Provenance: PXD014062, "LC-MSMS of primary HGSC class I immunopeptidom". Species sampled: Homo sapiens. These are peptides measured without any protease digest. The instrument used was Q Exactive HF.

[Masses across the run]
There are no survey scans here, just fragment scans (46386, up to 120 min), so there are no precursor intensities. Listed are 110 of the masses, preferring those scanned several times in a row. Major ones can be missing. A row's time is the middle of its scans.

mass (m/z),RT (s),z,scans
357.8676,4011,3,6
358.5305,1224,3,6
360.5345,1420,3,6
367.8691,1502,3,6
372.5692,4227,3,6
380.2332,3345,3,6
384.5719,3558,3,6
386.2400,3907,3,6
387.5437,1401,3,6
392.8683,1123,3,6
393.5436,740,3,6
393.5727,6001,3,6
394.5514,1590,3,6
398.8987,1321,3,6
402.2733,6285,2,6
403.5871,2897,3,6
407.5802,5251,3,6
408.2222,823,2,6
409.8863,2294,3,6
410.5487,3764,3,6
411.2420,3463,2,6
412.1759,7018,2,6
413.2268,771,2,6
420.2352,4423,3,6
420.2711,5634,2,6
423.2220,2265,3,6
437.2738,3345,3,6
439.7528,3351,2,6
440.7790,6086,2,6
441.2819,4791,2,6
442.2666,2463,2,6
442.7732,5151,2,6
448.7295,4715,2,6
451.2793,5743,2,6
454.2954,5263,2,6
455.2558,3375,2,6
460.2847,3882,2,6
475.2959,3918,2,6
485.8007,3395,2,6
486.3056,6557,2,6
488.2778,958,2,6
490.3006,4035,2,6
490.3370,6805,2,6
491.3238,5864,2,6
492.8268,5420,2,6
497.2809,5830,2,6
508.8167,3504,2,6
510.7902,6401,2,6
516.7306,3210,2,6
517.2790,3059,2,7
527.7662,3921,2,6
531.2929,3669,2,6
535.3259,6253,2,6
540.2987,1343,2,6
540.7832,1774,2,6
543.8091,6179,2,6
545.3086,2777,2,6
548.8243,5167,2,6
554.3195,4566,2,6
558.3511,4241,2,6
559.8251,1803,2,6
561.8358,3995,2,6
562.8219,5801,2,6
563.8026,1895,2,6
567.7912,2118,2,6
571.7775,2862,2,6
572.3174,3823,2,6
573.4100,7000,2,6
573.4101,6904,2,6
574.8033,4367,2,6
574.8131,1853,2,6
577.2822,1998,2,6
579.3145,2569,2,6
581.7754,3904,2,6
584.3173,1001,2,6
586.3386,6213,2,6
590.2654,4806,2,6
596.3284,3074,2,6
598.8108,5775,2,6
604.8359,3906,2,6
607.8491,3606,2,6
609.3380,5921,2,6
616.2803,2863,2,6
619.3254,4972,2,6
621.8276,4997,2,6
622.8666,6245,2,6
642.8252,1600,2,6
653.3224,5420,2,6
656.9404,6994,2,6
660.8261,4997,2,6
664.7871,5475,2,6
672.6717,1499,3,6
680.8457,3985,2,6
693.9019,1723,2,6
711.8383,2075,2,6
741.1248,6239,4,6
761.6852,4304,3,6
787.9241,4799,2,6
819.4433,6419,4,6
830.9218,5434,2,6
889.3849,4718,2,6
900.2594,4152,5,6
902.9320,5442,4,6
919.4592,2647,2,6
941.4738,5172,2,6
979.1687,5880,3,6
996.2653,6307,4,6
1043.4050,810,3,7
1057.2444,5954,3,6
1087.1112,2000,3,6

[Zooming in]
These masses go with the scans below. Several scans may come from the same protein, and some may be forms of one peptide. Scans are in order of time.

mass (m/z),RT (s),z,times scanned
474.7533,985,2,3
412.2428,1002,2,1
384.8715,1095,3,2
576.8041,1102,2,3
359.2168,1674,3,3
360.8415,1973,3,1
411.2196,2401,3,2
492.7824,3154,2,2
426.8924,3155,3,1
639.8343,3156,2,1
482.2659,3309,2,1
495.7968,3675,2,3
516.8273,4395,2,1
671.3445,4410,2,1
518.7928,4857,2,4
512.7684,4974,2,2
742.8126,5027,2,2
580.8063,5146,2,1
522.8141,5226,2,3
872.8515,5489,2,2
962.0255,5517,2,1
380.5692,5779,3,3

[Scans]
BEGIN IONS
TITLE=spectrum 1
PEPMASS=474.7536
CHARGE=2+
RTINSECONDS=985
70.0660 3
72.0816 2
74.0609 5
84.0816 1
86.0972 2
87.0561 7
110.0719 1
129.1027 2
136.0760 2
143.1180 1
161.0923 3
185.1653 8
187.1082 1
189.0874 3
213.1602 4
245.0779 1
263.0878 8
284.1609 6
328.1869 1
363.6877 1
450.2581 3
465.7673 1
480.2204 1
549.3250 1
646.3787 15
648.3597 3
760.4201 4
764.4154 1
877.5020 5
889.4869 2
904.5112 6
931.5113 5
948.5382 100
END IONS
Peptide call: TSNPVTTTK
Match confidence: very high
Runners-up: -
Annotated peaks: [(70.0660, "imm(P)"), (72.0816, "imm(V)"), (74.0609, "a1"), (84.0816, "imm(K-NH3)"), (87.0561, "imm(N)"), (129.1027, "y1-H2O"), (161.0923, "a2"), (189.0874, "b2"), (450.2581, "y4"), (549.3250, "y5"), (646.3787, "y6"), (760.4201, "y7")]

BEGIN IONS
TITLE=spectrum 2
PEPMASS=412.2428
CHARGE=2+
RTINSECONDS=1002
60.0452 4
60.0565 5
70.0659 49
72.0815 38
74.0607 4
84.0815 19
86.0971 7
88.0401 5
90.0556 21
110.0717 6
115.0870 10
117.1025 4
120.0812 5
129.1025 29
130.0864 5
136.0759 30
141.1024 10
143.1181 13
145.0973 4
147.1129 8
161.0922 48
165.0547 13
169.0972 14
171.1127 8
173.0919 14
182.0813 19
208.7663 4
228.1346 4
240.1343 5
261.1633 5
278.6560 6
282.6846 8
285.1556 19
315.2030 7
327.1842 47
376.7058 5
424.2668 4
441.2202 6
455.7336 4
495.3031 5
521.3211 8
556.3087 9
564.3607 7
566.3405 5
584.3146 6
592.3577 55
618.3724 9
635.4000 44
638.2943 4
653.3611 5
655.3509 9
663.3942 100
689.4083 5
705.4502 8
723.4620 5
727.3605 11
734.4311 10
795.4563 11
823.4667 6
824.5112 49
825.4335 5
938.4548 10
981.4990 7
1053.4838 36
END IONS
Peptide call: AVRPPAAAA
Match confidence: very high
Runners-up: -
Annotated peaks: [(70.0659, "imm(P)"), (72.0815, "imm(V)"), (90.0556, "y1"), (141.1024, "internal PA-CO"), (143.1181, "a2"), (161.0922, "y2"), (169.0972, "internal PA"), (171.1127, "b2"), (240.1343, "internal PAA"), (261.1633, "b5++"), (285.1556, "y4-H2O"), (424.2668, "b4"), (521.3211, "b5"), (564.3607, "a6"), (592.3577, "b6"), (635.4000, "a7"), (663.3942, "b7"), (734.4311, "b8")]

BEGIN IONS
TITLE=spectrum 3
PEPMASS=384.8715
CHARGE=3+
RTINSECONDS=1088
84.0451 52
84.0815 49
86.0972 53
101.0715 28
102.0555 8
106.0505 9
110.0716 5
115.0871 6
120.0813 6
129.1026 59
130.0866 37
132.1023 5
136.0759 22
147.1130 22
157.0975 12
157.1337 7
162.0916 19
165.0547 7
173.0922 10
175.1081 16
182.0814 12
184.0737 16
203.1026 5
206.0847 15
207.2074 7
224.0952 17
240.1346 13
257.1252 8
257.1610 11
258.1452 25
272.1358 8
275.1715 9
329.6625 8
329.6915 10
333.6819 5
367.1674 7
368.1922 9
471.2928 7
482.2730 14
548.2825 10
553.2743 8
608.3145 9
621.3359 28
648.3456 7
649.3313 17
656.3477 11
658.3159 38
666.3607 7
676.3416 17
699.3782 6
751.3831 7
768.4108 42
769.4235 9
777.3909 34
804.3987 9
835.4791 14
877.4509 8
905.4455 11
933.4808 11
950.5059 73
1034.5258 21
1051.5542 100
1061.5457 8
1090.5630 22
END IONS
Peptide call: TTDRYIQQK
Match confidence: very high
Runners-up: -
Annotated peaks: [(84.0451, "imm(Q-NH3)"), (84.0815, "imm(K-NH3)"), (86.0972, "imm(L/I)"), (101.0715, "imm(Q)"), (129.1026, "y1-H2O"), (130.0866, "y1-NH3"), (136.0759, "imm(Y)"), (147.1130, "y1"), (175.1081, "a2"), (203.1026, "b2"), (257.1610, "y2-H2O"), (258.1452, "y2-NH3"), (275.1715, "y2"), (548.2825, "internal DRYI"), (835.4791, "y6"), (933.4808, "y7-NH3"), (950.5059, "y7"), (1034.5258, "y8-NH3"), (1051.5542, "y8")]

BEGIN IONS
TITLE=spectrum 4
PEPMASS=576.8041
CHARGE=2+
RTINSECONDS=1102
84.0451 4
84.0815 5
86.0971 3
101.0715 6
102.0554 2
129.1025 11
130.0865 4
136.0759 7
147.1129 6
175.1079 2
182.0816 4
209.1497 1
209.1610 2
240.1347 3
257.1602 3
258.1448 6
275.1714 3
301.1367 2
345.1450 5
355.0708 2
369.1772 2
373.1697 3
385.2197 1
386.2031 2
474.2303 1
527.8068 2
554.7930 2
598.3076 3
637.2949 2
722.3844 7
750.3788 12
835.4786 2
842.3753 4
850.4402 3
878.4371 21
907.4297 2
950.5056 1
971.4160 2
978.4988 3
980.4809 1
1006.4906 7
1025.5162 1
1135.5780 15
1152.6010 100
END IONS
Same neutral mass as scan 3, in a different charge state and at about the same time. Recurring here: scan 3's y1, y2, y6 and y7.
Peptide call: TTDRYIQQK
Match confidence: very high
Runners-up: -
Annotated peaks: [(84.0451, "imm(Q-NH3)"), (84.0815, "imm(K-NH3)"), (86.0971, "imm(L/I)"), (101.0715, "imm(Q)"), (129.1025, "y1-H2O"), (130.0865, "y1-NH3"), (136.0759, "imm(Y)"), (147.1129, "y1"), (175.1079, "a2"), (257.1602, "y2-H2O"), (258.1448, "y2-NH3"), (275.1714, "y2"), (385.2197, "y3-H2O"), (386.2031, "y3-NH3"), (474.2303, "b4"), (637.2949, "b5"), (722.3844, "a6"), (750.3788, "b6"), (835.4786, "y6"), (850.4402, "a7"), (878.4371, "b7"), (950.5056, "y7"), (978.4988, "a8"), (1006.4906, "b8"), (1152.6010, "precursor")]

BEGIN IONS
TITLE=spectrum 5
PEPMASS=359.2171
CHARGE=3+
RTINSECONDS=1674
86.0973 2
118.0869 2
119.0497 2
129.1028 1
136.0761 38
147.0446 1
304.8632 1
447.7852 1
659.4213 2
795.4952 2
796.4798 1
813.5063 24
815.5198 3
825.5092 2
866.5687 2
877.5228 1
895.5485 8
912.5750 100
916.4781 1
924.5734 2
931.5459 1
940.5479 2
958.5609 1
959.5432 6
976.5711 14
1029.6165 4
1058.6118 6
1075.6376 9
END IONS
Peptide call: YPRKGRISV
Match confidence: very high
Runners-up: -
Annotated peaks: [(86.0973, "imm(L/I)"), (118.0869, "y1"), (136.0761, "imm(Y)"), (304.8632, "y8+++"), (447.7852, "y8-H2O++"), (659.4213, "y6"), (815.5198, "y7"), (895.5485, "y8-NH3"), (912.5750, "y8"), (940.5479, "b8-H2O"), (958.5609, "b8"), (1075.6376, "precursor")]

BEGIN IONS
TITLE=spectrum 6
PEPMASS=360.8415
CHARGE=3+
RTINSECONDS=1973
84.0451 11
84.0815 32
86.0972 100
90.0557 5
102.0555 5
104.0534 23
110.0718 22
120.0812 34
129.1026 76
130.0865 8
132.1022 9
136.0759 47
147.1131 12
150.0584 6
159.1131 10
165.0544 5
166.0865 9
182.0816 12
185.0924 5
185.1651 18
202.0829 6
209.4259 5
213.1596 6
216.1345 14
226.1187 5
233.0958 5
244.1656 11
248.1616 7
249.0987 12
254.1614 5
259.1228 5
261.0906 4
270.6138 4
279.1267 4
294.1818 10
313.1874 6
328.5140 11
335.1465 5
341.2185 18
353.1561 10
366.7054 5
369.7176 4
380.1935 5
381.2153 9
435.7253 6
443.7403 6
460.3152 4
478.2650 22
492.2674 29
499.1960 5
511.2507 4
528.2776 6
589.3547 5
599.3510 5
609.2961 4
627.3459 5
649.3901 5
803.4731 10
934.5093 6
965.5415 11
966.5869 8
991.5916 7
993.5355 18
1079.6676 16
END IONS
Peptide call: SQHYSPSKF
Match confidence: very high
Runners-up: -
Annotated peaks: [(84.0451, "imm(Q-NH3)"), (84.0815, "imm(K-NH3)"), (110.0718, "imm(H)"), (120.0812, "imm(F)"), (136.0759, "imm(Y)"), (166.0865, "y1"), (294.1818, "y2"), (313.1874, "internal PSK"), (335.1465, "b3-H2O"), (353.1561, "b3"), (381.2153, "y3"), (478.2650, "y4"), (499.1960, "b4-NH3")]

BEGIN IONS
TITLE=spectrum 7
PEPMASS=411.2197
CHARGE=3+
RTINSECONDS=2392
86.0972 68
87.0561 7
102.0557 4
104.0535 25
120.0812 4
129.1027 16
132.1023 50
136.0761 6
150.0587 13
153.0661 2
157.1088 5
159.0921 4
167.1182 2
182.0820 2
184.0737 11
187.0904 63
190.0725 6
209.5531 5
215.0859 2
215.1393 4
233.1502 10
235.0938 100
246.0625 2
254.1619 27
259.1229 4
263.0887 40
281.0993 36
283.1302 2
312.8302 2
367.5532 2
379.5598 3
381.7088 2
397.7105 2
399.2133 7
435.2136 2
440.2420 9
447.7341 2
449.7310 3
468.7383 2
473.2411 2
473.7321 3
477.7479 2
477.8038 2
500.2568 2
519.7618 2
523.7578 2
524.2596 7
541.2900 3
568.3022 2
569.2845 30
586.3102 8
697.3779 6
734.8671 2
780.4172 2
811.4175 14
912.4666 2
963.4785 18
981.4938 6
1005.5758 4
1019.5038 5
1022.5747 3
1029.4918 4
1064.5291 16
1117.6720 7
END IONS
Peptide call: RPWEKNSTTL
Match confidence: very high
Runners-up: -
Annotated peaks: [(86.0972, "imm(L/I)"), (87.0561, "imm(N)"), (102.0557, "imm(E)"), (132.1023, "y1"), (159.0921, "imm(W)"), (215.1393, "y2-H2O"), (233.1502, "y2"), (254.1619, "b2"), (440.2420, "b3"), (449.7310, "b7++"), (500.2568, "b8++"), (541.2900, "a4"), (569.2845, "b4"), (697.3779, "b5"), (811.4175, "b6"), (981.4938, "b8-H2O")]

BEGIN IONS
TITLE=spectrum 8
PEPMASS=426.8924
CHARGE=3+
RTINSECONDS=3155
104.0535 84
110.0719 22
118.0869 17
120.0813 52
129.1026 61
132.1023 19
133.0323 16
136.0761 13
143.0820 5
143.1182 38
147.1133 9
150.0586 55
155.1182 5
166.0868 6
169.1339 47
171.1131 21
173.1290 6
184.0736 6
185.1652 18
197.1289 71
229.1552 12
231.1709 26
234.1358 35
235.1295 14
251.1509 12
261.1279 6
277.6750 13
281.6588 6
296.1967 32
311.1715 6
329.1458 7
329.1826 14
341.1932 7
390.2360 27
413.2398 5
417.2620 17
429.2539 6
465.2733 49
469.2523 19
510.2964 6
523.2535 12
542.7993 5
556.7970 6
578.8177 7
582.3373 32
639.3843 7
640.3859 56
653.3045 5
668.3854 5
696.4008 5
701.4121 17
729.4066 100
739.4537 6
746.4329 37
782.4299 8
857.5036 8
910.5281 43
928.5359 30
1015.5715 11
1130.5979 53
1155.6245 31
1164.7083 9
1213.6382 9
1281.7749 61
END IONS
Peptide call: SPRQLFKASNM
Match confidence: very high
Runners-up: -
Annotated peaks: [(104.0535, "imm(M)"), (120.0813, "imm(F)"), (150.0586, "y1"), (235.1295, "b4++"), (341.1932, "b3"), (429.2539, "b7++"), (469.2523, "b4"), (556.7970, "b10-NH3++"), (582.3373, "b5"), (701.4121, "a6"), (729.4066, "b6"), (857.5036, "b7"), (910.5281, "b8-H2O"), (928.5359, "b8"), (1015.5715, "b9")]

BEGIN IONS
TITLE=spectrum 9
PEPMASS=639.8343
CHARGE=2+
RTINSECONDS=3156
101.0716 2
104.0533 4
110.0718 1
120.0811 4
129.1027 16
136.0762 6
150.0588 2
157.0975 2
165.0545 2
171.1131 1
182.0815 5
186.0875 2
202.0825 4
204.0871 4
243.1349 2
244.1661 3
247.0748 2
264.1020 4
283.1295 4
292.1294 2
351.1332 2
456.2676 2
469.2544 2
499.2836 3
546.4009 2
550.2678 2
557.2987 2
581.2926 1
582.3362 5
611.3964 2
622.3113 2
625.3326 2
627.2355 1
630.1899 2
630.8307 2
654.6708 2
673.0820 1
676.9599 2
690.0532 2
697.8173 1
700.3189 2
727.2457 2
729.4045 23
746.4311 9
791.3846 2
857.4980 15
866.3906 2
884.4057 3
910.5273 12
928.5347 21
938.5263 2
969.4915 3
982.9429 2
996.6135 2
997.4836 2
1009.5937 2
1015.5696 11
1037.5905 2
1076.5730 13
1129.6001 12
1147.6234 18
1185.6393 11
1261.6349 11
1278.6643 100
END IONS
Same neutral mass as scan 8, at another charge and at about the same time. Recurring here: that scan's b4, b5, b6, b7, b8, b9 and y1.
Peptide call: SPRQLFKASNM
Match confidence: very high
Runners-up: -
Annotated peaks: [(101.0716, "imm(Q)"), (104.0533, "imm(M)"), (120.0811, "imm(F)"), (150.0588, "y1"), (157.0975, "a2"), (247.0748, "y2-NH3"), (264.1020, "y2"), (351.1332, "y3"), (469.2544, "b4"), (499.2836, "b9-H2O++"), (550.2678, "y5"), (582.3362, "b5"), (630.8307, "precursor-H2O++"), (729.4045, "b6"), (857.4980, "b7"), (910.5273, "b8-H2O"), (928.5347, "b8"), (1015.5696, "b9"), (1076.5730, "y9-H2O"), (1129.6001, "b10"), (1278.6643, "precursor")]

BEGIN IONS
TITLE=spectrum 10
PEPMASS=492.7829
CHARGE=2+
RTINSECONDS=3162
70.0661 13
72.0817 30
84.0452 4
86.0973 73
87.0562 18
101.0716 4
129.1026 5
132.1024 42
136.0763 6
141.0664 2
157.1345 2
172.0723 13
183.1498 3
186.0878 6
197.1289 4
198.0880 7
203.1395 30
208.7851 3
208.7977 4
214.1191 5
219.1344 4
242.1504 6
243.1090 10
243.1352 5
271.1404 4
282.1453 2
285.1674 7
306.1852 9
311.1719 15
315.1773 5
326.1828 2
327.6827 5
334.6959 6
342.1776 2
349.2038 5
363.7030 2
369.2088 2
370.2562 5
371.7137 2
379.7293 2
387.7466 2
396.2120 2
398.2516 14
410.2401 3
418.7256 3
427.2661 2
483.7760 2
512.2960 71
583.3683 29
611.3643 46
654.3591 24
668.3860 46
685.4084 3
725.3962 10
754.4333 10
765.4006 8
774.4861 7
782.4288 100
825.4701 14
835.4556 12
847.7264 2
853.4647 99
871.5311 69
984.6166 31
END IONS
Peptide call: RQINVGNAL
Match confidence: very high
Runners-up: -
Annotated peaks: [(72.0817, "imm(V)"), (84.0452, "imm(Q-NH3)"), (86.0973, "imm(L/I)"), (87.0562, "imm(N)"), (101.0716, "imm(Q)"), (132.1024, "y1"), (172.0723, "internal GN"), (186.0878, "internal NA"), (203.1395, "y2"), (214.1191, "internal NV"), (242.1504, "internal QI"), (243.1090, "internal GNA"), (271.1404, "internal NVG"), (285.1674, "b2"), (306.1852, "b5++"), (326.1828, "b6-NH3++"), (334.6959, "b6++"), (342.1776, "internal VGNA"), (370.2562, "a3"), (398.2516, "b3"), (418.7256, "b8-NH3++"), (483.7760, "precursor-H2O++"), (512.2960, "b4"), (583.3683, "a5"), (611.3643, "b5"), (668.3860, "b6"), (754.4333, "a7"), (765.4006, "b7-NH3"), (782.4288, "b7"), (825.4701, "a8"), (835.4556, "b8-H2O"), (853.4647, "b8")]

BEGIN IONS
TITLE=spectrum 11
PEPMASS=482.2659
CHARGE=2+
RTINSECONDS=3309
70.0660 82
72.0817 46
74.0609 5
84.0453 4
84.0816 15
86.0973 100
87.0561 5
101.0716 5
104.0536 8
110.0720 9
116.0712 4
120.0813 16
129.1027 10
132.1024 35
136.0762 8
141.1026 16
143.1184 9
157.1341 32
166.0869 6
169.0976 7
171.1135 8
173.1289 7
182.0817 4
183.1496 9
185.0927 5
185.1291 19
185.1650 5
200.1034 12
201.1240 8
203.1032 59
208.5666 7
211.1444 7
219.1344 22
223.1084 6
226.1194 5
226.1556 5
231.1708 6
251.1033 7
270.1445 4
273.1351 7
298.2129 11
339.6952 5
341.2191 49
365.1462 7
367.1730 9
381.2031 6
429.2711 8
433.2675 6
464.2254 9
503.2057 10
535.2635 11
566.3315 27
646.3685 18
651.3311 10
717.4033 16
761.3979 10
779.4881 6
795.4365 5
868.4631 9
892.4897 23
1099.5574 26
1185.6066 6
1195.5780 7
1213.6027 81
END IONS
Peptide call: APTQHPLSL
Match confidence: very high
Runners-up: -
Annotated peaks: [(70.0660, "imm(P)"), (74.0609, "imm(T)"), (84.0453, "imm(Q-NH3)"), (86.0973, "imm(L/I)"), (101.0716, "imm(Q)"), (110.0720, "imm(H)"), (132.1024, "y1"), (141.1026, "a2"), (169.0976, "b2"), (201.1240, "y2-H2O"), (219.1344, "y2"), (270.1445, "b3"), (367.1730, "internal TQH"), (429.2711, "y4"), (464.2254, "internal PTQH"), (535.2635, "b5"), (566.3315, "y5"), (795.4365, "y7"), (892.4897, "y8")]

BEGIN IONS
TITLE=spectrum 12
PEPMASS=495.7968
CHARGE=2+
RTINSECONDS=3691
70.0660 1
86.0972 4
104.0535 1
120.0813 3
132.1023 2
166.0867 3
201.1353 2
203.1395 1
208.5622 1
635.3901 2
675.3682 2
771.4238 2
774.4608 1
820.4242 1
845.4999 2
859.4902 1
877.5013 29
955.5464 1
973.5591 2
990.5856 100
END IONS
Peptide call: GAARYRLAL
Match confidence: high
Runners-up: -
Annotated peaks: [(86.0972, "imm(L/I)"), (132.1023, "y1"), (203.1395, "y2"), (635.3901, "y5"), (675.3682, "b6"), (771.4238, "b7-NH3"), (774.4608, "y6-NH3"), (845.4999, "y7-NH3"), (859.4902, "b8"), (990.5856, "precursor")]

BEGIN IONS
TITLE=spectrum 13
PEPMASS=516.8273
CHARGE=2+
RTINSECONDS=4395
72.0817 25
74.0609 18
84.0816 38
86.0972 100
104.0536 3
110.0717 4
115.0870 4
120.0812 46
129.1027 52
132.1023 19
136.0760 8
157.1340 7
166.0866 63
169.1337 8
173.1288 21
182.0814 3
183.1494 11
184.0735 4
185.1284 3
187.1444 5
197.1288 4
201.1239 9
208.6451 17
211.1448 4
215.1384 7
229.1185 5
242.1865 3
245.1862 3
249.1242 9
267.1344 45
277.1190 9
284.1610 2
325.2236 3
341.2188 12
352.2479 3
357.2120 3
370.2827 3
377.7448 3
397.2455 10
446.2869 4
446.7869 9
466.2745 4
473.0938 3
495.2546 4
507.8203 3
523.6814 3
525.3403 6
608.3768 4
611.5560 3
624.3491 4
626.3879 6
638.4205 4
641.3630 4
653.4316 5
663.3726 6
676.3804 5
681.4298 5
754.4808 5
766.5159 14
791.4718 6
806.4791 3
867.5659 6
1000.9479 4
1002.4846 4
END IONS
Peptide call: KIKPVSLTF
Match confidence: very high
Runners-up: -
Annotated peaks: [(72.0817, "imm(V)"), (74.0609, "imm(T)"), (84.0816, "imm(K-NH3)"), (86.0972, "imm(L/I)"), (120.0812, "imm(F)"), (166.0866, "y1"), (169.1337, "internal PV-CO"), (173.1288, "internal SL-CO"), (187.1444, "internal LT-CO"), (197.1288, "internal PV"), (201.1239, "internal SL"), (215.1384, "internal LT"), (242.1865, "b2"), (249.1242, "y2-H2O"), (267.1344, "y2"), (284.1610, "internal PVS"), (325.2236, "internal KPV"), (370.2827, "b3"), (397.2455, "internal PVSL"), (507.8203, "precursor-H2O++"), (653.4316, "b6"), (663.3726, "y6"), (766.5159, "b7"), (791.4718, "y7"), (867.5659, "b8")]

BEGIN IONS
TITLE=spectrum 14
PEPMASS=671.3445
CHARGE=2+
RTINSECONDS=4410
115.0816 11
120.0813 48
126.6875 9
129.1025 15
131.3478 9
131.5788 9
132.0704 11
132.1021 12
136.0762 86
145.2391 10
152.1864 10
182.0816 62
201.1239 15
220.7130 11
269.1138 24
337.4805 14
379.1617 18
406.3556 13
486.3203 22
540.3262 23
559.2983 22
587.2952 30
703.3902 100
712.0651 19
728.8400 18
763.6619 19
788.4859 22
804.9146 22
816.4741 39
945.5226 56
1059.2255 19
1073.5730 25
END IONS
Peptide call: RQALAYLEQSY
Match confidence: very high
Runners-up: -
Annotated peaks: [(136.0762, "imm(Y)"), (182.0816, "y1"), (269.1138, "y2"), (379.1617, "y3-H2O"), (540.3262, "b5"), (703.3902, "b6"), (816.4741, "b7"), (945.5226, "b8"), (1073.5730, "b9")]

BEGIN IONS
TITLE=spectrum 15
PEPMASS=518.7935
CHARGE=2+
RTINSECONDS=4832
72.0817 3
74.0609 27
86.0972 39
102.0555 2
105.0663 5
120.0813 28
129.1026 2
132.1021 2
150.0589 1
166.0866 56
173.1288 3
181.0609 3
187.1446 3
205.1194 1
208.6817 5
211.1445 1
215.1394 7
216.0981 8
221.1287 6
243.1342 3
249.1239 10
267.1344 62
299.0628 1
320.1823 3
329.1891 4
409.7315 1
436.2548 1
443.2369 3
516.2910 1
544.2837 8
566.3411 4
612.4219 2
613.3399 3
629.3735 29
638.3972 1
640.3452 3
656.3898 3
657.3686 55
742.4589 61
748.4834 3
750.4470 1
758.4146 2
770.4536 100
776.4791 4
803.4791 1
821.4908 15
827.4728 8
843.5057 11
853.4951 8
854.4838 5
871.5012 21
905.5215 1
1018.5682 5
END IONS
Peptide call: SQARTLITF
Match confidence: very high
Runners-up: -
Annotated peaks: [(74.0609, "imm(T)"), (86.0972, "imm(L/I)"), (120.0813, "imm(F)"), (166.0866, "y1"), (187.1446, "internal TL-CO"), (215.1394, "internal TL"), (216.0981, "b2"), (249.1239, "y2-H2O"), (267.1344, "y2"), (320.1823, "b6-H2O++"), (329.1891, "b6++"), (436.2548, "b8++"), (443.2369, "b4"), (516.2910, "a5"), (544.2837, "b5"), (629.3735, "a6"), (640.3452, "b6-NH3"), (657.3686, "b6"), (742.4589, "a7"), (750.4470, "y6"), (770.4536, "b7"), (803.4791, "y7-H2O"), (821.4908, "y7"), (843.5057, "a8"), (853.4951, "b8-H2O"), (871.5012, "b8")]

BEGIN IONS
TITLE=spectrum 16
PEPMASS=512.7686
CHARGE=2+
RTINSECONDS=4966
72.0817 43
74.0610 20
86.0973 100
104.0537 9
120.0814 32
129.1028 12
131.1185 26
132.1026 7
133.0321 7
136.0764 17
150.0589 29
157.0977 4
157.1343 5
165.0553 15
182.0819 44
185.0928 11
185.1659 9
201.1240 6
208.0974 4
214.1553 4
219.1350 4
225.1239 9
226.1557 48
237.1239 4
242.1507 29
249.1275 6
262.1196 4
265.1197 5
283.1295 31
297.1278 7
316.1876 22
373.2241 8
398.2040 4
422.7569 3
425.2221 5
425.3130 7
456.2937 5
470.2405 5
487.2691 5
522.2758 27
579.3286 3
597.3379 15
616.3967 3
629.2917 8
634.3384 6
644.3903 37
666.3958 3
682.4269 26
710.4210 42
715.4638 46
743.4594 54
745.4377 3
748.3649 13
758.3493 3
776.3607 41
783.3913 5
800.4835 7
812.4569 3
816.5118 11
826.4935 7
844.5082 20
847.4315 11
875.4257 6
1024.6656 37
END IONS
Peptide call: LQFNPKFM
Match confidence: very high
Runners-up: -
Annotated peaks: [(86.0973, "imm(L/I)"), (104.0537, "imm(M)"), (120.0814, "imm(F)"), (150.0589, "y1"), (214.1553, "a2"), (225.1239, "b2-NH3"), (242.1507, "b2"), (297.1278, "y2"), (373.2241, "internal PKF"), (425.2221, "y3"), (487.2691, "internal FNPK"), (522.2758, "y4"), (783.3913, "y6")]

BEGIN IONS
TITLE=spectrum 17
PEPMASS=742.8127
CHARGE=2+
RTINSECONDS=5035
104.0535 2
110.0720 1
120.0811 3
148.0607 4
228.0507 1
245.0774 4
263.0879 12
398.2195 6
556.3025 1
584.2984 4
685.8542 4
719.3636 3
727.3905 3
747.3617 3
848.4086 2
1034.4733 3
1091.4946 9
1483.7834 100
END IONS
Peptide call: FLHWYTGEGMDE
Match confidence: very high
Runners-up: -
Annotated peaks: [(104.0535, "imm(M)"), (110.0720, "imm(H)"), (120.0811, "imm(F)"), (148.0607, "y1"), (245.0774, "y2-H2O"), (263.0879, "y2"), (398.2195, "b3"), (556.3025, "a4"), (584.2984, "b4"), (719.3636, "a5"), (747.3617, "b5"), (848.4086, "b6"), (1034.4733, "b8"), (1091.4946, "b9")]

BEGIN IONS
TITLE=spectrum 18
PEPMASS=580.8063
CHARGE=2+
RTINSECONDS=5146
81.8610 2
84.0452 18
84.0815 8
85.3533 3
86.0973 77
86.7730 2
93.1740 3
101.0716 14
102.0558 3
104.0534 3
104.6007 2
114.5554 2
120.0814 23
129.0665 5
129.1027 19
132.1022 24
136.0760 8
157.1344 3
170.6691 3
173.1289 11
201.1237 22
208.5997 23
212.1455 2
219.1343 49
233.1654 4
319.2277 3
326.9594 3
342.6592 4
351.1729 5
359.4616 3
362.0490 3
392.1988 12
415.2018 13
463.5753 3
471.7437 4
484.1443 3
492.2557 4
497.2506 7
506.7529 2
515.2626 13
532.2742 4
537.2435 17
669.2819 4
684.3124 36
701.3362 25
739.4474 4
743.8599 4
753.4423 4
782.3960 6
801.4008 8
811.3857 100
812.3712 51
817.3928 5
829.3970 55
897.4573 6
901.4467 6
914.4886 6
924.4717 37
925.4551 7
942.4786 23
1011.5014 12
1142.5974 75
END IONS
Peptide call: QPRDGFQLSL
Match confidence: high
Runners-up: -
Annotated peaks: [(84.0452, "imm(Q-NH3)"), (86.0973, "imm(L/I)"), (101.0716, "a1"), (120.0814, "imm(F)"), (132.1022, "y1"), (201.1237, "y2-H2O"), (219.1343, "y2"), (342.6592, "b6-NH3++"), (351.1729, "b6++"), (415.2018, "b7++"), (471.7437, "b8++"), (497.2506, "b4"), (515.2626, "b9++"), (537.2435, "b5-NH3"), (684.3124, "b6-NH3"), (701.3362, "b6"), (801.4008, "a7"), (811.3857, "b7-H2O"), (812.3712, "b7-NH3"), (829.3970, "b7"), (914.4886, "a8"), (924.4717, "b8-H2O"), (925.4551, "b8-NH3"), (942.4786, "b8"), (1011.5014, "b9-H2O")]

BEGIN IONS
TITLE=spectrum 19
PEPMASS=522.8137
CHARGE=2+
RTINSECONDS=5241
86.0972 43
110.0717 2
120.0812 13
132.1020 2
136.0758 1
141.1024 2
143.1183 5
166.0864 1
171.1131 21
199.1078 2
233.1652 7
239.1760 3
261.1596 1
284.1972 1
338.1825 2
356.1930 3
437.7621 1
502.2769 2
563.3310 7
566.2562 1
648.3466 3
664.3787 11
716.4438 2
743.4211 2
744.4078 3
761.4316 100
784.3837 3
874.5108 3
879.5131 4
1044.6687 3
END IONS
Peptide call: VAIPTFRQL
Match confidence: very high
Runners-up: -
Annotated peaks: [(86.0972, "imm(L/I)"), (120.0812, "imm(F)"), (132.1020, "y1"), (143.1183, "a2"), (171.1131, "b2"), (199.1078, "internal PT"), (284.1972, "b3"), (437.7621, "y7++"), (502.2769, "internal PTFR"), (563.3310, "y4"), (664.3787, "y5"), (743.4211, "y6-H2O"), (744.4078, "y6-NH3"), (761.4316, "y6"), (874.5108, "y7")]

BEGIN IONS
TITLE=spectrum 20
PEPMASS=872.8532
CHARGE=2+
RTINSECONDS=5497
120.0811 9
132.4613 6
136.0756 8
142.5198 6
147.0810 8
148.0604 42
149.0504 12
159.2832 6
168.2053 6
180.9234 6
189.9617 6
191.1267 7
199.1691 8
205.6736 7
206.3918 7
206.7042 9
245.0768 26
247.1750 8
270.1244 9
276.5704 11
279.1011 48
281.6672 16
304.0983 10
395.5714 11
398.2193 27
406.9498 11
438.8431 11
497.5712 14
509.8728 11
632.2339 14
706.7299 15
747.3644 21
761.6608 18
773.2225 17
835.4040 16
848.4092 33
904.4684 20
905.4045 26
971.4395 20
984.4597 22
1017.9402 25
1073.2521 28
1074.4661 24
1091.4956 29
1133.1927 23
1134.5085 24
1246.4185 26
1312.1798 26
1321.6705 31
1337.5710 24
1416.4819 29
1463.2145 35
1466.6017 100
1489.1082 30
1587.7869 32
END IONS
Compared with scan 17, the neutral mass is about 260.08 Da heavier. Shared peaks include scan 17's b3, b5, b6, b9 and y1.
Peptide call: FLHWYTGEGMDEME
Match confidence: very high
Runners-up: -
Annotated peaks: [(120.0811, "imm(F)"), (136.0756, "imm(Y)"), (148.0604, "y1"), (279.1011, "y2"), (304.0983, "internal GMD"), (398.2193, "b3"), (747.3644, "b5"), (848.4092, "b6"), (1091.4956, "b9"), (1337.5710, "b11"), (1466.6017, "b12")]

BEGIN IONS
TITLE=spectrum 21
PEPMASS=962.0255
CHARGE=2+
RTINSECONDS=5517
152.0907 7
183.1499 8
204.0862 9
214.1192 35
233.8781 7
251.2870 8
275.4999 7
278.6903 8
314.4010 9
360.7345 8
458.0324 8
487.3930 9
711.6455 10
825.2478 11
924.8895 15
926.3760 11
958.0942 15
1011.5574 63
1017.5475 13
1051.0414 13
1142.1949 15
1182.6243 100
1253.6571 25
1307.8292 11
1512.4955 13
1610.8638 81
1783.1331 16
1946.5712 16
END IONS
Peptide call: VNVPLFAGNPQLQEQLR
Match confidence: high
Runners-up: -
Annotated peaks: [(214.1192, "b2"), (1011.5574, "y8"), (1182.6243, "y10"), (1253.6571, "y11"), (1610.8638, "y14")]

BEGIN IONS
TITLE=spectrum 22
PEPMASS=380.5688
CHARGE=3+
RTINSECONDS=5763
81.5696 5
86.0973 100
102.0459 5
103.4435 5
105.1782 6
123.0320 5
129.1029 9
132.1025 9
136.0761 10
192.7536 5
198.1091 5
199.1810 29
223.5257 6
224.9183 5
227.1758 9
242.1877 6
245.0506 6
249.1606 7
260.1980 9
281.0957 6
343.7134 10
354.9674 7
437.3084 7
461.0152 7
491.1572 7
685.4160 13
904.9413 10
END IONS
Peptide call: no peptide assigned

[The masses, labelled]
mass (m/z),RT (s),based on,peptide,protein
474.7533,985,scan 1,TSNPVTTTK,COL6A3
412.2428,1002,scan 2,AVRPPAAAA,COL6A3
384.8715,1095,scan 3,TTDRYIQQK,MTA2
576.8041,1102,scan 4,TTDRYIQQK,MTA2
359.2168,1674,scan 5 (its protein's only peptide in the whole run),YPRKGRISV,DPYSL3 (rests on one peptide)
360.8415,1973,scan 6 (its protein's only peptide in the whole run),SQHYSPSKF,RFTN2 (rests on one peptide)
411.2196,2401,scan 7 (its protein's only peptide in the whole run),RPWEKNSTTL,VASP (rests on one peptide)
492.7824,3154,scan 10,RQINVGNAL,COL6A3
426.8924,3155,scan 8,SPRQLFKASNM,LRBA
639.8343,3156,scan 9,SPRQLFKASNM,LRBA
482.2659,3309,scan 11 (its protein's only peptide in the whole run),APTQHPLSL,AXIN2 (rests on one peptide)
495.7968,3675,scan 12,GAARYRLAL,LY75
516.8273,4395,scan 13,KIKPVSLTF,LY75
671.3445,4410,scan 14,RQALAYLEQSY,NUP93
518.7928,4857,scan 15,SQARTLITF,NUP93
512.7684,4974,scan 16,LQFNPKFM,WDR82
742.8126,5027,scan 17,FLHWYTGEGMDE,TUBB (or a close relative)
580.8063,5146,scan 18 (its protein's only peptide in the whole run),QPRDGFQLSL,SERPINA5 (rests on one peptide)
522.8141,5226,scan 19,VAIPTFRQL,COL6A3
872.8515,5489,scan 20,FLHWYTGEGMDEME,TUBB (or a close relative)
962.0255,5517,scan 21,VNVPLFAGNPQLQEQLR,UBQLN4
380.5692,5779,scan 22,unlabelled,-

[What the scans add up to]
- Scans 1, 2, 10 and 19: 4 peptides of Collagen alpha-3(VI) chain (COL6A3, P12111). These scans cover residues 1186-1194, 1308-1316, 2867-2875 and 2951-2959 of its 3177 residues.
- Scans 12 and 13: 2 peptides of Lymphocyte antigen 75 (LY75, O60449). These scans cover residues 117-125 and 965-973 of its 1722 residues.
- Scans 14 and 15: 2 peptides of Nuclear pore complex protein Nup93 (NUP93, Q8N1F7). These scans cover residues 256-266 and 787-795 of its 819 residues.
- Scans 17 and 20: 2 peptides of Tubulin beta chain (TUBB, P07437). These scans cover residues 394-407 of its 444 residues. Each could also come from a close relative.